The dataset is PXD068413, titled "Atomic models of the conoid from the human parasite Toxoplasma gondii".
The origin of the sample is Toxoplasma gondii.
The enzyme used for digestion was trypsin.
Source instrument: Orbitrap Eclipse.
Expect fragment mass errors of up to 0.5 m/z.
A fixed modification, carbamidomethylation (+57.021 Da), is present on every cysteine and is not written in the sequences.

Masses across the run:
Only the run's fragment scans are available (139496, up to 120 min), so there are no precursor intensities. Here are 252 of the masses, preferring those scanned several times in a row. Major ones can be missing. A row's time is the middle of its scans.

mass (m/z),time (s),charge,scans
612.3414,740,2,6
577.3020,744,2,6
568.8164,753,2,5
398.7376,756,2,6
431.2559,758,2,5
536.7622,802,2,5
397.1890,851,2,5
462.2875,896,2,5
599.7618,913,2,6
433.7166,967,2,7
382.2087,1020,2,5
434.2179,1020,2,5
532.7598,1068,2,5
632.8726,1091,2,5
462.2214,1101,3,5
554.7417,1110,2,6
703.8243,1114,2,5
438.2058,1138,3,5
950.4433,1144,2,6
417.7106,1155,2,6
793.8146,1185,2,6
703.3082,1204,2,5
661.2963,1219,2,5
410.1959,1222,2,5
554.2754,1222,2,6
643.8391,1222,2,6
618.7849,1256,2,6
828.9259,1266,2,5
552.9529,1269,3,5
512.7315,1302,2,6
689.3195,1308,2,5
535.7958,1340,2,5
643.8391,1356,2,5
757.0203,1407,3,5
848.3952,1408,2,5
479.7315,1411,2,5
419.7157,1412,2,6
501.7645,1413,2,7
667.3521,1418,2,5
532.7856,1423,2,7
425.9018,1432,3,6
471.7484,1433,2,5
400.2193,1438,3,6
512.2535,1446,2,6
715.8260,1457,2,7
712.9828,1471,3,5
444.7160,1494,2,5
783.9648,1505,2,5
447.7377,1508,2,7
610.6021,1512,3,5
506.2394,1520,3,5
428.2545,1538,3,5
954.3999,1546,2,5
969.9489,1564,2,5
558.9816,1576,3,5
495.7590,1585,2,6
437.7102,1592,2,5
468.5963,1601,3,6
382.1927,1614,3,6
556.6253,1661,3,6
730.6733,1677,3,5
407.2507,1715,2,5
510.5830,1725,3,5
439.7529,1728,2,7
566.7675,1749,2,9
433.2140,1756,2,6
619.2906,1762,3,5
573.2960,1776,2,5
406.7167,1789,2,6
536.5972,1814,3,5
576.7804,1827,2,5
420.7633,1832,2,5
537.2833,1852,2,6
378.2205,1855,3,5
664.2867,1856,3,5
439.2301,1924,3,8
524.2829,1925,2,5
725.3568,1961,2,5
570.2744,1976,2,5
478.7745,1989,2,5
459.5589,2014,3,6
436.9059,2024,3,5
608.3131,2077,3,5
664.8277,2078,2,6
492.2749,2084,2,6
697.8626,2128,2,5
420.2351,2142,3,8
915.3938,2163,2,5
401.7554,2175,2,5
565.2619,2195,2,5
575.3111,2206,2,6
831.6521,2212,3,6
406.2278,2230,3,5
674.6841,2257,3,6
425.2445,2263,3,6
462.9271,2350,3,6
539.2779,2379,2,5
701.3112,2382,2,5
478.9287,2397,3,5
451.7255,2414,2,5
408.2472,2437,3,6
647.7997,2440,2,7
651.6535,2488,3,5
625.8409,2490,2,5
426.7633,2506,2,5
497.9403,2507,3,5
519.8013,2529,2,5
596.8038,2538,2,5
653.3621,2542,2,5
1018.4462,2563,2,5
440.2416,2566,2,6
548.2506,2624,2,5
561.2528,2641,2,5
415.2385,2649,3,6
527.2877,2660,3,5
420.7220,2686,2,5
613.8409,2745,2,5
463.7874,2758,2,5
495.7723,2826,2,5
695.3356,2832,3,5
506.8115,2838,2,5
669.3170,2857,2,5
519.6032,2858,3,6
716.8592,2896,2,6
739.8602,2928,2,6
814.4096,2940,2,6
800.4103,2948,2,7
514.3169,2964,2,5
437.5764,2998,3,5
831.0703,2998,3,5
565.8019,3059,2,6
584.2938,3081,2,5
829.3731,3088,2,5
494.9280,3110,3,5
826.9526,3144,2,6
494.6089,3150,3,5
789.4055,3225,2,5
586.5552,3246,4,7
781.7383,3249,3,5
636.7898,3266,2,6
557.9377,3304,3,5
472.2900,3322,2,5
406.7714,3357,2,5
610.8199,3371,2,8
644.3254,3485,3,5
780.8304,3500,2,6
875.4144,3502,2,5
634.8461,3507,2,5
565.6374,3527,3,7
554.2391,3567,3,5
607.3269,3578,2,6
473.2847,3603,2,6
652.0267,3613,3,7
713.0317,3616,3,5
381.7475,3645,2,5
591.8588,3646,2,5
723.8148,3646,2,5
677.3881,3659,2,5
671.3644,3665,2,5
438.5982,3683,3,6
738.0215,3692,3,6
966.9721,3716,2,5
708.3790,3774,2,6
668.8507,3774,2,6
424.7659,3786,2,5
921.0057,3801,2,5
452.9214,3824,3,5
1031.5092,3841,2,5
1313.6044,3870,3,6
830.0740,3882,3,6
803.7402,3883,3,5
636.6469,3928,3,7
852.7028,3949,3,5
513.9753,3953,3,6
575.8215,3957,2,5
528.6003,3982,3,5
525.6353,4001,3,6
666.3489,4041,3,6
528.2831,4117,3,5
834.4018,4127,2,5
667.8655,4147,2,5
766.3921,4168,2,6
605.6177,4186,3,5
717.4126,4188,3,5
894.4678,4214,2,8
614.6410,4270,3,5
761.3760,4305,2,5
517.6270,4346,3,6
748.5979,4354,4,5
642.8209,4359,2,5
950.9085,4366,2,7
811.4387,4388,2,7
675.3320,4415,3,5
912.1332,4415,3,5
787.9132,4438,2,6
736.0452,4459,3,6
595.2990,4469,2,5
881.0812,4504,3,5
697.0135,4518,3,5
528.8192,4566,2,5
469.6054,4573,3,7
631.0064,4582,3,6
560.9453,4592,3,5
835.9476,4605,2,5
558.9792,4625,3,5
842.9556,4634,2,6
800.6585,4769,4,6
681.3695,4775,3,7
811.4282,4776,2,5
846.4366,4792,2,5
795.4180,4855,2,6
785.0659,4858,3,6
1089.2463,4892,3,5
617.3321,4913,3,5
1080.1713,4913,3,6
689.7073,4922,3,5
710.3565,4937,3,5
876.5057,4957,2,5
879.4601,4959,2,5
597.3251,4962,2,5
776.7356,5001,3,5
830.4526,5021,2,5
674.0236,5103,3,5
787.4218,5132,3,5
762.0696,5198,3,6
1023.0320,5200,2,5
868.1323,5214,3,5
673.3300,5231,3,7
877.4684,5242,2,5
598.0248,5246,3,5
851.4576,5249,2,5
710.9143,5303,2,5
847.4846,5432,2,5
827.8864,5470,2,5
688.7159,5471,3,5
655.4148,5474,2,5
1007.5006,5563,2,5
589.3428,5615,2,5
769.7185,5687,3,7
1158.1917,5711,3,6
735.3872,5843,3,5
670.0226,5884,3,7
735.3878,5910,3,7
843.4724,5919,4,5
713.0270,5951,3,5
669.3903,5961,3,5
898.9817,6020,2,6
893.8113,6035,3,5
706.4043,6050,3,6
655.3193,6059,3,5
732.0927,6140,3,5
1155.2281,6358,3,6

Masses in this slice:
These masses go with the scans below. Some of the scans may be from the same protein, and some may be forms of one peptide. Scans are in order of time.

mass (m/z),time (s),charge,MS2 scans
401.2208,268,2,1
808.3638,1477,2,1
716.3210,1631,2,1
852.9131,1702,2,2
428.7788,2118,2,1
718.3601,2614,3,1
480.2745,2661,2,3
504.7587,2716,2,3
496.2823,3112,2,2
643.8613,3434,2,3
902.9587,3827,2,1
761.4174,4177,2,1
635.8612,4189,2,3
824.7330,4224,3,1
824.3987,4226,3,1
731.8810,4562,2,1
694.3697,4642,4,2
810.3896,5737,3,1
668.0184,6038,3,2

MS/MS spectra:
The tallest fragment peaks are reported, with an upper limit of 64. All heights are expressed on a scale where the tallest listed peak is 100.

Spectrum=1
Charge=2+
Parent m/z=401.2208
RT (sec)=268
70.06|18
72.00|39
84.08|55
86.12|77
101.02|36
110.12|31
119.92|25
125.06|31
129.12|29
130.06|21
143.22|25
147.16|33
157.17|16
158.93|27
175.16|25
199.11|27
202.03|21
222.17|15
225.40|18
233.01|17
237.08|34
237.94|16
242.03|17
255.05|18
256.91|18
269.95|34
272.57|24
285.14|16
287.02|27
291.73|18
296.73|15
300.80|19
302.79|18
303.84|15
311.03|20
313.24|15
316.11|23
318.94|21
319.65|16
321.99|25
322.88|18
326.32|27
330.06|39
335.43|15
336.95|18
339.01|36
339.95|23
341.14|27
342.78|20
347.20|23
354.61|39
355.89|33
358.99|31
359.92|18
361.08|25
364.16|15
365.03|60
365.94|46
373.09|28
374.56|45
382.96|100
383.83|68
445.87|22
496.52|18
Peak annotations: no ion series assigned
Likeliest peptide: no confident match

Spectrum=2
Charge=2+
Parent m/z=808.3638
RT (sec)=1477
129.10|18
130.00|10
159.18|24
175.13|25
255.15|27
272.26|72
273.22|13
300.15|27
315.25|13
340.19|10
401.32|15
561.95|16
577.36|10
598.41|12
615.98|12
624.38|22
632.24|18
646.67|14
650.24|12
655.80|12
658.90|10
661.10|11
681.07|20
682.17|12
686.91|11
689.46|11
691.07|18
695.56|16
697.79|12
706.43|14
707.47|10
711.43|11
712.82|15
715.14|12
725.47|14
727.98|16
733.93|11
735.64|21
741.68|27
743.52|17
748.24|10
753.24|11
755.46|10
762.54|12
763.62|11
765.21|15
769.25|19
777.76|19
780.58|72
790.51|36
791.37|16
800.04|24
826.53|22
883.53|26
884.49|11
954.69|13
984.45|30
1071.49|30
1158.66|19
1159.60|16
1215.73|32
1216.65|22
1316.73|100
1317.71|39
Peak annotations:
175.13: y1
272.26: a2
300.15: b2
401.32: b3
624.38: y6
632.24: b6
658.90: y14^2+
790.51: b8
791.37: b8 isotope
826.53: y8
883.53: y9
884.49: y9 isotope
984.45: y10
1071.49: y11
1158.66: y12
1159.60: y12 isotope
1215.73: y13
1216.65: y13 isotope
1316.73: y14
1317.71: y14 isotope
Likeliest peptide: WLTGSSTGSDSSTSSR
Probability correct: 99%

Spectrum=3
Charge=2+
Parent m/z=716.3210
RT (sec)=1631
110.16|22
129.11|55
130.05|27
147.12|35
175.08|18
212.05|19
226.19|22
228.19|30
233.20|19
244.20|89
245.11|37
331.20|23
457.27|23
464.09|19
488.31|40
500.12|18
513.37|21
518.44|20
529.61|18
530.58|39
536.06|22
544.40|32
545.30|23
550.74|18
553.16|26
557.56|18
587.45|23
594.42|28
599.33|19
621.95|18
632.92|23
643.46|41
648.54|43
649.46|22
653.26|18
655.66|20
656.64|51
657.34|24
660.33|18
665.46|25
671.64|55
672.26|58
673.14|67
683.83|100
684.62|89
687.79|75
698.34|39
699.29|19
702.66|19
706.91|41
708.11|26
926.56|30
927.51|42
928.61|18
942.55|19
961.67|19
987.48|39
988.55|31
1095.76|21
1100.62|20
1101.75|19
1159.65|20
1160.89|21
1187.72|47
Peak annotations: no ion series assigned
Likeliest peptide: no reliable match

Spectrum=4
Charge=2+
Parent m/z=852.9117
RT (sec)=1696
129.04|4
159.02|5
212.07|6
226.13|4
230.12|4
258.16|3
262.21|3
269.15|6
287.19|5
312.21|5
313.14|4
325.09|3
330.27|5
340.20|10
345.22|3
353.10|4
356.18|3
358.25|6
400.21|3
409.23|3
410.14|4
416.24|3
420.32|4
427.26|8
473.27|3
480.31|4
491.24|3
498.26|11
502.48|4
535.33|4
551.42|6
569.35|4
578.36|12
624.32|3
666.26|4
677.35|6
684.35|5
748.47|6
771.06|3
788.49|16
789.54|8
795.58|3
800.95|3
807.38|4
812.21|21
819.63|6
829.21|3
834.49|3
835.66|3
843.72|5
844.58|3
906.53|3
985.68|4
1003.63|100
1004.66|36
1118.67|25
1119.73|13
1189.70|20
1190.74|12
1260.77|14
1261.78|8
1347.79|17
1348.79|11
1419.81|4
Peak annotations:
230.12: b3
262.21: y2
269.15: b4-H2O
287.19: b4
330.27: a5
340.20: b5-H2O
345.22: y3-H2O
358.25: b5
420.32: y4
427.26: b6-H2O
473.27: y5-H2O
491.24: y5
498.26: b7-H2O
502.48: y11^2+
569.35: b8-H2O
578.36: y6
677.35: y7
684.35: b9-H2O
748.47: y8
819.63: y9
906.53: y10
985.68: y11-H2O
1003.63: y11
1004.66: y11 isotope
1118.67: y12
1119.73: y12 isotope
1189.70: y13
1190.74: y13 isotope
1260.77: y14
1261.78: y14 isotope
1347.79: y15
1348.79: y15 isotope
Likeliest peptide: GTAGASAADPSAAVSAGTSR
Probability correct: 99%

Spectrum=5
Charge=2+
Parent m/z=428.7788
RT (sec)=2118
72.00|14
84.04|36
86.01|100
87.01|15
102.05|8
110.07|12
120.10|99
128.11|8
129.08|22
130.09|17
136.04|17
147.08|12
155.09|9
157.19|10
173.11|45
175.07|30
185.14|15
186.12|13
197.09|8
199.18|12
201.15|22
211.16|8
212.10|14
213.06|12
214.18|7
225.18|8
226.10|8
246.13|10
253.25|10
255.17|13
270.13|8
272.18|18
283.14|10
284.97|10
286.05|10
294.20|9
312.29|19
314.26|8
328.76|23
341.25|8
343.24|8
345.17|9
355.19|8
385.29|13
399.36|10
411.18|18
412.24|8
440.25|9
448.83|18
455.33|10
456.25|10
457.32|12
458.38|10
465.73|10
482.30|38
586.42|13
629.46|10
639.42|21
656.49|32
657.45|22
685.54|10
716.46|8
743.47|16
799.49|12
Peak annotations:
72.00: immonium V
129.08: y1-H2O
147.08: y1
173.11: a2
201.15: b2
246.13: y2
270.13: a3
328.76: y6^2+
345.17: y3
399.36: b4
656.49: y6
743.47: y7
Likeliest peptide: ISPTLVVK
Probability correct: 99%

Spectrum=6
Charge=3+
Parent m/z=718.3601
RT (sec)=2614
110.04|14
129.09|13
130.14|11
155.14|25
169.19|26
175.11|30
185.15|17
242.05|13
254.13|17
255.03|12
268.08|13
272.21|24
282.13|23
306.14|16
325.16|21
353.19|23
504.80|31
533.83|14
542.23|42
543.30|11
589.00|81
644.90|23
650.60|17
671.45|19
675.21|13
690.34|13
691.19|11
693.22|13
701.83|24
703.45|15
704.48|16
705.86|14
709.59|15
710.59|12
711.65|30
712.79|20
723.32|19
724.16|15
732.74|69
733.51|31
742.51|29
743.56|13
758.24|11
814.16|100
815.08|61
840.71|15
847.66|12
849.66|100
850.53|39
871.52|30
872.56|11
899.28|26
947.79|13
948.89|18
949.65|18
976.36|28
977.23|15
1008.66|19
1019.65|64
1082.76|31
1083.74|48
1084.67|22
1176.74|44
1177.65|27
Peak annotations:
110.04: immonium H
175.11: y1
185.15: b2-H2O
272.21: y2
504.80: y9^2+
589.00: y11^2+
671.45: y6
690.34: b7
732.74: y14^2+
742.51: y7
743.56: y7 isotope
814.16: y15^2+
849.66: y16^2+
871.52: y8
872.56: y8 isotope
899.28: y17^2+
947.79: y18^2+
976.36: y19^2+
1008.66: y9
1176.74: y11
1177.65: y11 isotope
Likeliest peptide: TTGPVAYGTEPAHEASVNVPR
Probability correct: 99%

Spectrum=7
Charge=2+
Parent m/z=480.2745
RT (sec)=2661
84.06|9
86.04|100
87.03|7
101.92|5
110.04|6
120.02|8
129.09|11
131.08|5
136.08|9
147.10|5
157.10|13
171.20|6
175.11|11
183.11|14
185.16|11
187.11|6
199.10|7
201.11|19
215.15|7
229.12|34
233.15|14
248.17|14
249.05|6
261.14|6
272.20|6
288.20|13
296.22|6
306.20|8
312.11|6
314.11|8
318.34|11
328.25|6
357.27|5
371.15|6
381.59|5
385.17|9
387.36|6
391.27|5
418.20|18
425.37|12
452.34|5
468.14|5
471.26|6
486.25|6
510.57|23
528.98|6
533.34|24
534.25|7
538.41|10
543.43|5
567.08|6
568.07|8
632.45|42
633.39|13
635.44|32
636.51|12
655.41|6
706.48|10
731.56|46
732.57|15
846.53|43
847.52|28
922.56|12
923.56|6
Peak annotations:
129.09: y1-H2O
147.10: y1
201.11: a2
229.12: b2
248.17: y2
328.25: b3
418.20: y4
533.34: y5
534.25: y5 isotope
632.45: y6
633.39: y6 isotope
731.56: y7
732.57: y7 isotope
846.53: y8
847.52: y8 isotope
Likeliest peptide: IDVVDGITK
Probability correct: 99%

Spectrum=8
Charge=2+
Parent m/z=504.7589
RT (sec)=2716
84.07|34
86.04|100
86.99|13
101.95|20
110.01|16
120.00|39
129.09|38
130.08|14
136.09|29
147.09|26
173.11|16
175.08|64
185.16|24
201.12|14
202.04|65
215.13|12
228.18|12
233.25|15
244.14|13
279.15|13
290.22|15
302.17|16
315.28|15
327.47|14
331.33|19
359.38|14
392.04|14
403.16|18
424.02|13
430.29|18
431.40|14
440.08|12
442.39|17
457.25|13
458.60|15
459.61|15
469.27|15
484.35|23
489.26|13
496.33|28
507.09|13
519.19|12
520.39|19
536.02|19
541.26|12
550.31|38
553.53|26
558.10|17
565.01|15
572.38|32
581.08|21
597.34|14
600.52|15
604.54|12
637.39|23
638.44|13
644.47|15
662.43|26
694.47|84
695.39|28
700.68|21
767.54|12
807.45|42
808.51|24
Peak annotations:
86.04: immonium L/I
120.00: immonium F
175.08: y1
185.16: b2-NH3
202.04: b2
290.22: y2
315.28: b3
403.16: y3
550.31: y4
637.39: y5
694.47: y6
695.39: y6 isotope
807.45: y7
808.51: y7 isotope
Likeliest peptide: SNLGSFIDR
Probability correct: 99%

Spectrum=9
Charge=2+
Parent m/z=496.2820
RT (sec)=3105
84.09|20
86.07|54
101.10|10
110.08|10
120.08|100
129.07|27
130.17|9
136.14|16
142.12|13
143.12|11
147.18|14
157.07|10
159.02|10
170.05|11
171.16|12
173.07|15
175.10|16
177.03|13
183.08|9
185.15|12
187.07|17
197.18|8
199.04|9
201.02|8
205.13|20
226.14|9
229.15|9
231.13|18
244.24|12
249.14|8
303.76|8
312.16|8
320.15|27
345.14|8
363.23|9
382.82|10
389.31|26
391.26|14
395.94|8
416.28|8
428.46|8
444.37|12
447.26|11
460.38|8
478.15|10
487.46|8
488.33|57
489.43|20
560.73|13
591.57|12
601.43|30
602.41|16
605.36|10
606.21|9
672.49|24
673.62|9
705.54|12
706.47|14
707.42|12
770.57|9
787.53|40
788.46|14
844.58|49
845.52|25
Peak annotations:
86.07: immonium L/I
175.10: y1
187.07: b2-H2O
205.13: b2
320.15: b3
389.31: y3
391.26: b4
487.46: precursor-H2O^2+
488.33: y4
489.43: y4 isotope
601.43: y5
672.49: y6
673.62: y6 isotope
787.53: y7
788.46: y7 isotope
844.58: y8
845.52: y8 isotope
Likeliest peptide: FGDAIVLTR
Probability correct: 99%

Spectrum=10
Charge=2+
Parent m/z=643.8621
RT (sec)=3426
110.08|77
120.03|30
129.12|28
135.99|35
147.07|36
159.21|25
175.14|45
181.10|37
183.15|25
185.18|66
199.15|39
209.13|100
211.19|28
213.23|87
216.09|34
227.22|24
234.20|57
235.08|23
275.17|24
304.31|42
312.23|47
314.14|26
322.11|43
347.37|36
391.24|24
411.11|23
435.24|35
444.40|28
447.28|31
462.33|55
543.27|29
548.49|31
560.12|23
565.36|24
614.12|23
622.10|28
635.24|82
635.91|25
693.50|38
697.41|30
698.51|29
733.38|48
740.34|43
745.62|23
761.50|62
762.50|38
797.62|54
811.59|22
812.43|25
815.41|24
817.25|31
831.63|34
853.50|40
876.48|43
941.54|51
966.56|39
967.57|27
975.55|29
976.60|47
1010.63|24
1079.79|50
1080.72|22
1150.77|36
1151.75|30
Peak annotations:
175.14: y1
185.18: a2
213.23: b2
312.23: b3
322.11: y2
565.36: y5
635.24: precursor-H2O^2+
761.50: y7
762.50: y7 isotope
876.48: y8
975.55: y9
Likeliest peptide: VLVVDPVSGVM(ox)R
Probability correct: 99%

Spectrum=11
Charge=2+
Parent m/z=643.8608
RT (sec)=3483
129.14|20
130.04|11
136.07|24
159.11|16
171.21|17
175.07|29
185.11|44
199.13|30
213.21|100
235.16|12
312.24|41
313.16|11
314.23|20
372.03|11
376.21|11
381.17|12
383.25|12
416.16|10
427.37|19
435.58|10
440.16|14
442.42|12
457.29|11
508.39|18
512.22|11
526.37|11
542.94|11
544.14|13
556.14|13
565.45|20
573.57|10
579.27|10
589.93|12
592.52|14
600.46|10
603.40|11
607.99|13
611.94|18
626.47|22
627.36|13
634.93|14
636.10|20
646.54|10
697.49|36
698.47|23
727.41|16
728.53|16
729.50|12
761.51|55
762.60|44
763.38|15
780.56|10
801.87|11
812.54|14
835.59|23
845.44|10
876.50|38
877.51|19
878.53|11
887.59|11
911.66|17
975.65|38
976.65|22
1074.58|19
Same precursor as scan 10. Shared peaks include that scan's b2, b3, y1, y5, y7, y8 and y9.
Peak annotations:
175.07: y1
185.11: a2
213.21: b2
312.24: b3
508.39: b5-H2O
526.37: b5
565.45: y5
634.93: precursor-H2O^2+
761.51: y7
876.50: y8
877.51: y8 isotope
975.65: y9
976.65: y9 isotope
1074.58: y10
Likeliest peptide: VLVVDPVSGVM(ox)R
Probability correct: 99%

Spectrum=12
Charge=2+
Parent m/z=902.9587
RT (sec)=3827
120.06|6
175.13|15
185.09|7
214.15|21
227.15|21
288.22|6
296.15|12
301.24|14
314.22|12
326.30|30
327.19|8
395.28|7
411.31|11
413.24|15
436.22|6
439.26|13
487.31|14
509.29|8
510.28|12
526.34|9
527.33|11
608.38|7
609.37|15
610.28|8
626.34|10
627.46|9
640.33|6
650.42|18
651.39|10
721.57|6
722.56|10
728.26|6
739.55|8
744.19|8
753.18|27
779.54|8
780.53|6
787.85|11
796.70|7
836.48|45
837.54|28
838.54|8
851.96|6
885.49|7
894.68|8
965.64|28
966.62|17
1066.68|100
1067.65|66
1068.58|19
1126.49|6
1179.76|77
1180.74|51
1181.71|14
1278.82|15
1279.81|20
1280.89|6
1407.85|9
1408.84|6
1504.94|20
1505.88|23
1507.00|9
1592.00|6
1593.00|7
Peak annotations:
175.13: y1
214.15: b2
288.22: y2
301.24: b3
413.24: y4-NH3
487.31: y5
509.29: b5-H2O
510.28: b5-NH3
527.33: b5
608.38: b6-H2O
609.37: b6-NH3
610.28: b6-NH3 isotope
626.34: b6
650.42: y6
721.57: b7-H2O
722.56: b7-NH3
739.55: b7
744.19: y14-H2O^2+
753.18: y14^2+
779.54: y7
796.70: y15^2+
836.48: y8
837.54: y8 isotope
965.64: y9
966.62: y9 isotope
1066.68: y10
1067.65: y10 isotope
1179.76: y11
1180.74: y11 isotope
1278.82: y12
1407.85: y13
1408.84: y13 isotope
1504.94: y14
1505.88: y14 isotope
1592.00: y15
1593.00: y15 isotope
Likeliest peptide: VNSPEVITEGEYGAALR
Probability correct: 99%

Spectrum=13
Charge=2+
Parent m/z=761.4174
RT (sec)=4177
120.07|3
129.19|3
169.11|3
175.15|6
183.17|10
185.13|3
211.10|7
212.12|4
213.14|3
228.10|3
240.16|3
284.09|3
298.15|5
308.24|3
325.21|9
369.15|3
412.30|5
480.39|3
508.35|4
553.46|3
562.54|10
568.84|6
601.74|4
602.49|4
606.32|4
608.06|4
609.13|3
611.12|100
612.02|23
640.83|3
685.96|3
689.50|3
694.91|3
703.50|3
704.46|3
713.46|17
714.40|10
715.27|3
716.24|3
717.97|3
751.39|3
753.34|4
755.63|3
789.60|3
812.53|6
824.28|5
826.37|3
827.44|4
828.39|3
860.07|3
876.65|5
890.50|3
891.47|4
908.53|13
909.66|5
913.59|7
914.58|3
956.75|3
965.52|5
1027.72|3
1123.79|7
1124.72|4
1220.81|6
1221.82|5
Peak annotations:
185.13: b2-H2O
284.09: b3-H2O
562.54: y11^2+
611.12: y12^2+
713.46: y7
714.40: y7 isotope
812.53: y8
913.59: y9
914.58: y9 isotope
1123.79: y11
1124.72: y11 isotope
1220.81: y12
1221.82: y12 isotope
Likeliest peptide: DSVPPLTVPVGEGVR
Probability correct: 98%

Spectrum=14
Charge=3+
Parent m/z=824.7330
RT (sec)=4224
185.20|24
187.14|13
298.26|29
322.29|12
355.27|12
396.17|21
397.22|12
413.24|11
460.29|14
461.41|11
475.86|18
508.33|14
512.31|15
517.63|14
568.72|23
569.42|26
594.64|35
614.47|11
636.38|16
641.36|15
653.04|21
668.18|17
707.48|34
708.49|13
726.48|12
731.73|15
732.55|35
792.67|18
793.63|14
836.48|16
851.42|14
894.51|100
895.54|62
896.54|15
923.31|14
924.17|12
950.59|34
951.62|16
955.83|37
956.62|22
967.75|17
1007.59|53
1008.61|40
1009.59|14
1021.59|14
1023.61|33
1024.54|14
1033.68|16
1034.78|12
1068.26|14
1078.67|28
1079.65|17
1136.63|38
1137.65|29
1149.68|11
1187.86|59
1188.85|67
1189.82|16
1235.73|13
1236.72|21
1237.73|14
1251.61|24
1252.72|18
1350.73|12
Peak annotations:
322.29: y2
460.29: b4-H2O
475.86: b8^2+ or y8^2+
508.33: y4
636.38: y5
653.04: b12-H2O^2+
707.48: y6
836.48: y7
851.42: b7
950.59: y8 or b8
1007.59: y9
1008.61: y9 isotope
1021.59: b9
1078.67: y10
1079.65: y10 isotope
1136.63: b10
1137.65: b10 isotope
1149.68: y11
1235.73: b11
1236.72: y12
1237.73: y12 isotope
Likeliest peptide: LQHVEEDVADVSAAGNEAQSVFR isolated at M+1
Probability correct: 99%

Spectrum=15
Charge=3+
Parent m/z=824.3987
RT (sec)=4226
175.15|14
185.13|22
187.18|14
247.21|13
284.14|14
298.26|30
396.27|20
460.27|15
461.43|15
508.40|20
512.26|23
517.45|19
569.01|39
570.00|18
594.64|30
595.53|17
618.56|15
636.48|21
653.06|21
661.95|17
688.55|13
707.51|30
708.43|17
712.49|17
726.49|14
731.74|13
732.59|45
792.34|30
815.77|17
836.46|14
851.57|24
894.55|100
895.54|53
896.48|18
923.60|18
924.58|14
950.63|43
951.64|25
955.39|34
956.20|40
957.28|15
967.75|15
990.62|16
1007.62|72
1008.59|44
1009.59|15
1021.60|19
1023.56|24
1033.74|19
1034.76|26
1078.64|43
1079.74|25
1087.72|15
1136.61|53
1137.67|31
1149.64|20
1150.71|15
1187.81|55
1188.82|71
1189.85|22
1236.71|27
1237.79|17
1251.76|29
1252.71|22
Peak annotations:
175.15: y1
508.40: y4
569.01: b10^2+
618.56: b11^2+
636.48: y5
653.06: b12-H2O^2+
661.95: b12^2+
688.55: b13-H2O^2+
707.51: y6
708.43: y6 isotope
836.46: y7
851.57: b7
950.63: y8
951.64: y8 isotope
990.62: y9-NH3
1007.62: y9
1008.59: y9 isotope
1021.60: b9
1078.64: y10
1079.74: y10 isotope
1136.61: b10
1137.67: b10 isotope
1149.64: y11
1150.71: y11 isotope
1236.71: y12
1237.79: y12 isotope
Likeliest peptide: LQHVEEDVADVSAAGNEAQSVFR
Probability correct: 99%

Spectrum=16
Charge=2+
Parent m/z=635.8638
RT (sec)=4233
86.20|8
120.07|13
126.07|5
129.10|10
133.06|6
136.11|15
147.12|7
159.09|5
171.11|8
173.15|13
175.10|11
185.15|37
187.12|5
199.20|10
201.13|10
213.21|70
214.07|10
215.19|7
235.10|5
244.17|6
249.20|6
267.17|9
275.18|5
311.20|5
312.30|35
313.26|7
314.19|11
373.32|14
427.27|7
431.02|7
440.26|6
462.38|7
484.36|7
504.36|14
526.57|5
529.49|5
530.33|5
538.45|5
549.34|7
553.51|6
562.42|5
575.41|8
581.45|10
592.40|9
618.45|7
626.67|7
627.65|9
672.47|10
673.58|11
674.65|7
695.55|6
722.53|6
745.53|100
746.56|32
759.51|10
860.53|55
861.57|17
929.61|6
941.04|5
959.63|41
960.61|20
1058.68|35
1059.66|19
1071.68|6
Against scan 11, the neutral mass is about 15.99 Da lighter. Shared peaks include that scan's b2, b3 and y1. Shifted by that mass: scan 11's y5 to 549.34, y7 to 745.53, y8 to 860.53, y9 to 959.63, y10 to 1058.68.
Peak annotations:
86.20: immonium L/I
175.10: y1
185.15: a2
213.21: b2
312.30: b3
373.32: y7^2+
431.02: y8^2+
462.38: y4
549.34: y5
722.53: b7
745.53: y7
746.56: y7 isotope
860.53: y8
861.57: y8 isotope
959.63: y9
960.61: y9 isotope
1058.68: y10
1059.66: y10 isotope
Likeliest peptide: VLVVDPVSGVMR
Probability correct: 99%

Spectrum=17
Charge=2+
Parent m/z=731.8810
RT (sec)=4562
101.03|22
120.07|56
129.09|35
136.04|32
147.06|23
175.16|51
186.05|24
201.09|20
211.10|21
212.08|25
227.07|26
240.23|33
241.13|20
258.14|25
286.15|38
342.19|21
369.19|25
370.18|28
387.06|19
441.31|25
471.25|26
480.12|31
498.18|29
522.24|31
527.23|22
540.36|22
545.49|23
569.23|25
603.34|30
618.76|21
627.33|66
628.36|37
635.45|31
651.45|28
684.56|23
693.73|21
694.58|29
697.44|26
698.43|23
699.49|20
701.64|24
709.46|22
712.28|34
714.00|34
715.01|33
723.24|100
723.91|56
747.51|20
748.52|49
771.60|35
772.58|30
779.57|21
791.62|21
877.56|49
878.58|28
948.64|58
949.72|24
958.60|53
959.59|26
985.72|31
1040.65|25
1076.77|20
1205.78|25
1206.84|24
Peak annotations:
101.03: a1
136.04: immonium Y
175.16: y1
240.23: b2-H2O
258.14: b2
369.19: b3-H2O
370.18: b3-NH3
387.06: b3
498.18: b4-NH3
522.24: y4
569.23: b5-NH3
603.34: y10^2+
635.45: y5
723.24: precursor-H2O^2+
748.52: y6
877.56: y7
878.58: y7 isotope
948.64: y8
949.72: y8 isotope
1076.77: y9
1205.78: y10
1206.84: y10 isotope
Likeliest peptide: QEEQAEILAYLR
Probability correct: 99%

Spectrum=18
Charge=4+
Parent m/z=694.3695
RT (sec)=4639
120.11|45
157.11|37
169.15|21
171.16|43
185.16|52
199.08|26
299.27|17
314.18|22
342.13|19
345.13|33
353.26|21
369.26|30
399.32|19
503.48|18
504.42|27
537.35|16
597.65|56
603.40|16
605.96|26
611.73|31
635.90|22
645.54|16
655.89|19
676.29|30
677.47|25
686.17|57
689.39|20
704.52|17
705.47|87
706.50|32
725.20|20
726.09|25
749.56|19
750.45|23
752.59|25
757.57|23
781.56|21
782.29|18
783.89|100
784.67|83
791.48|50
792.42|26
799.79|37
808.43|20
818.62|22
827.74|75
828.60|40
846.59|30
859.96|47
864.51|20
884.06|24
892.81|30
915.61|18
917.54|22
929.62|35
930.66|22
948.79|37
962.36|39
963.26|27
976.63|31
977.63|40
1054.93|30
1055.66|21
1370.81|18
Peak annotations:
120.11: immonium F
157.11: y1-H2O
171.16: a2
199.08: b2
353.26: y6^2+
537.35: y4
597.65: y10^2+
705.47: y6
706.50: y6 isotope
781.56: y21^3+
791.48: b15^2+
827.74: y14^2+
892.81: y24^3+
962.36: b18^2+
1054.93: y19^2+
Likeliest peptide: VVYAPHGTPVVVHPQPPFFPAFTNR
Probability correct: 90%

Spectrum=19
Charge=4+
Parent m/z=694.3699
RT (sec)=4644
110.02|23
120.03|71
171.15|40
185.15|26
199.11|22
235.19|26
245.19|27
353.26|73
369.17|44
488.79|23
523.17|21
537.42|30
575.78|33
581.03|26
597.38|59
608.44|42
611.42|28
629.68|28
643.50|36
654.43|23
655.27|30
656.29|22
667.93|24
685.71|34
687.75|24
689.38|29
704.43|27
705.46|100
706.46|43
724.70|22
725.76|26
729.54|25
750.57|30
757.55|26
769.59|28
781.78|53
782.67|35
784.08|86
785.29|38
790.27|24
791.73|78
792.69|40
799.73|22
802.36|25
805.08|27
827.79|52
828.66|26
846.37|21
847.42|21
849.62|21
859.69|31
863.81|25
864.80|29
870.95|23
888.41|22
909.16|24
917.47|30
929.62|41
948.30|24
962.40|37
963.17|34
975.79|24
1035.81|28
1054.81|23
Same precursor as scan 18 and at about the same time. Shared peaks include that scan's b18^2+, y4, y6, y6^2+, y10^2+, y14^2+, y19^2+ and y21^3+.
Peak annotations:
110.02: immonium H
120.03: immonium F
171.15: a2
199.11: b2
353.26: y6^2+
537.42: y4
597.38: y10^2+
608.44: y5
705.46: y6
706.46: y6 isotope
769.59: y13-H2O^2+
781.78: y21^3+
791.73: b15^2+
827.79: y14^2+
859.69: y23^3+
962.40: b18^2+
975.79: y17^2+
1035.81: b19^2+
1054.81: y19^2+
Likeliest peptide: VVYAPHGTPVVVHPQPPFFPAFTNR
Probability correct: 99%

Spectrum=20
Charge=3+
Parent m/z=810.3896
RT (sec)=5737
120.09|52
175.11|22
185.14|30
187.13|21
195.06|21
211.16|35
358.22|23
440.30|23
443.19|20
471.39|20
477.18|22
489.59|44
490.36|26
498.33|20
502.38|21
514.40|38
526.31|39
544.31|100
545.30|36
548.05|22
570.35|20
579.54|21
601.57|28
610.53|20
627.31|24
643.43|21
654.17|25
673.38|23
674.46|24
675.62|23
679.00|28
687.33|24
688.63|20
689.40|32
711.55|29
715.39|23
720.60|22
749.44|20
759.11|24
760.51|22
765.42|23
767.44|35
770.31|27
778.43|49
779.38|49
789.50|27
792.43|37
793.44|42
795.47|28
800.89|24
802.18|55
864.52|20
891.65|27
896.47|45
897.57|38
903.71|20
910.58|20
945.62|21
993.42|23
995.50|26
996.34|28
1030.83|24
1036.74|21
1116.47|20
Peak annotations:
120.09: immonium F
187.13: y2-H2O
195.06: b2
358.22: b3
498.33: b10^2+
526.31: b5-H2O
544.31: b5
545.30: b5 isotope
711.55: b14-H2O^2+
720.60: b14^2+
778.43: y7
795.47: b8
891.65: y8
896.47: b9
995.50: b10
Likeliest peptide: HGYSVPPGTVAEDEVLPLFTDDA
Probability correct: 90%

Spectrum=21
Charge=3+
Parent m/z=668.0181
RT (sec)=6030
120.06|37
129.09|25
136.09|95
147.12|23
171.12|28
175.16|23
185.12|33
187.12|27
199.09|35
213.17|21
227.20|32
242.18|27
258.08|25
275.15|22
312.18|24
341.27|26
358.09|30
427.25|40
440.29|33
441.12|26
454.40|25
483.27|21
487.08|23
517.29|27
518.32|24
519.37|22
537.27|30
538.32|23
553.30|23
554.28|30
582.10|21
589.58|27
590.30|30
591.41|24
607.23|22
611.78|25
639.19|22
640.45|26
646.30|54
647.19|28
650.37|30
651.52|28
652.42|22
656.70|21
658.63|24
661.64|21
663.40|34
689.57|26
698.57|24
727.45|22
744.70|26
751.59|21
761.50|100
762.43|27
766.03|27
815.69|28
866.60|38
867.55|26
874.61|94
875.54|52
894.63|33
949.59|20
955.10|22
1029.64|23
Peak annotations:
136.09: immonium Y
147.12: y1
171.12: a2
199.09: b2
258.08: y2-NH3
275.15: y2
312.18: b3
440.29: b4
517.29: y4
537.27: b5
646.30: y5
647.19: y5 isotope
751.59: b7
761.50: y6
762.43: y6 isotope
866.60: b8
867.55: b8 isotope
874.61: y7
875.54: y7 isotope
1029.64: b9
Likeliest peptide: VVLQPDVDYVIDELEQK
Probability correct: 99%

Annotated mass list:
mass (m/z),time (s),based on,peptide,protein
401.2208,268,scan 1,unknown,-
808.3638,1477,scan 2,WLTGSSTGSDSSTSSR,Uncharacterized protein (S8F4W1)
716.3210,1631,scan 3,unknown,-
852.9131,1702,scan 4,GTAGASAADPSAAVSAGTSR,Uncharacterized protein (S8F4W1)
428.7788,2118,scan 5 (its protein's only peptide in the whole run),ISPTLVVK,CNH domain-containing protein (S8EQN5) (rests on one peptide)
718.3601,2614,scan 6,TTGPVAYGTEPAHEASVNVPR,Uncharacterized protein (S8F4W1)
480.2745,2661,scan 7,IDVVDGITK,Transmembrane protein (A0A125YX73)
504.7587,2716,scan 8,SNLGSFIDR,Transmembrane protein (S8GQ73)
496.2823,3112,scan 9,FGDAIVLTR,Translation initiation factor eIF2B subunit gamma (A0A125YNU3)
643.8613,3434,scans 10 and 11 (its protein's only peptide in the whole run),VLVVDPVSGVM(ox)R,Transmembrane protein (S8F7X7) (rests on one peptide)
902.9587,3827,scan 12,VNSPEVITEGEYGAALR,Transmembrane protein (S8GQ73)
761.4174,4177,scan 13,DSVPPLTVPVGEGVR,Uncharacterized protein (S8F4W1)
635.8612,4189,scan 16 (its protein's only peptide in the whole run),VLVVDPVSGVMR,Transmembrane protein (S8F7X7) (rests on one peptide)
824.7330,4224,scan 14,LQHVEEDVADVSAAGNEAQSVFR isolated at M+1,SF-assemblin (A0A125YHP8)
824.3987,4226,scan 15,LQHVEEDVADVSAAGNEAQSVFR,SF-assemblin (A0A125YHP8)
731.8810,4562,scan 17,QEEQAEILAYLR,Translation initiation factor eIF2B subunit gamma (A0A125YNU3)
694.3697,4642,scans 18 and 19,VVYAPHGTPVVVHPQPPFFPAFTNR,Uncharacterized protein (S8F4W1)
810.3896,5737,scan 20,HGYSVPPGTVAEDEVLPLFTDDA,Translation initiation factor eIF2B subunit gamma (A0A125YNU3)
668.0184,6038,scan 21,VVLQPDVDYVIDELEQK,Transmembrane protein (S8GQ73)

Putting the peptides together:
- Scans 2, 4, 6, 13, 18 and 19: 5 peptides of Uncharacterized protein (TGME49_239010, S8F4W1). These scans cover residues 116-130, 537-577, 607-631 and 713-728 of its 772 residues.
- Scans 8, 12 and 21: 3 peptides of Transmembrane protein (TGME49_240570, S8GQ73). These scans cover residues 53-69, 165-173 and 299-315 of its 504 residues.
- Scans 9, 17 and 20: 3 peptides of Translation initiation factor eIF2B subunit gamma (TGME49_216260, A0A125YNU3). These scans cover residues 79-99 and 503-525 of its 525 residues.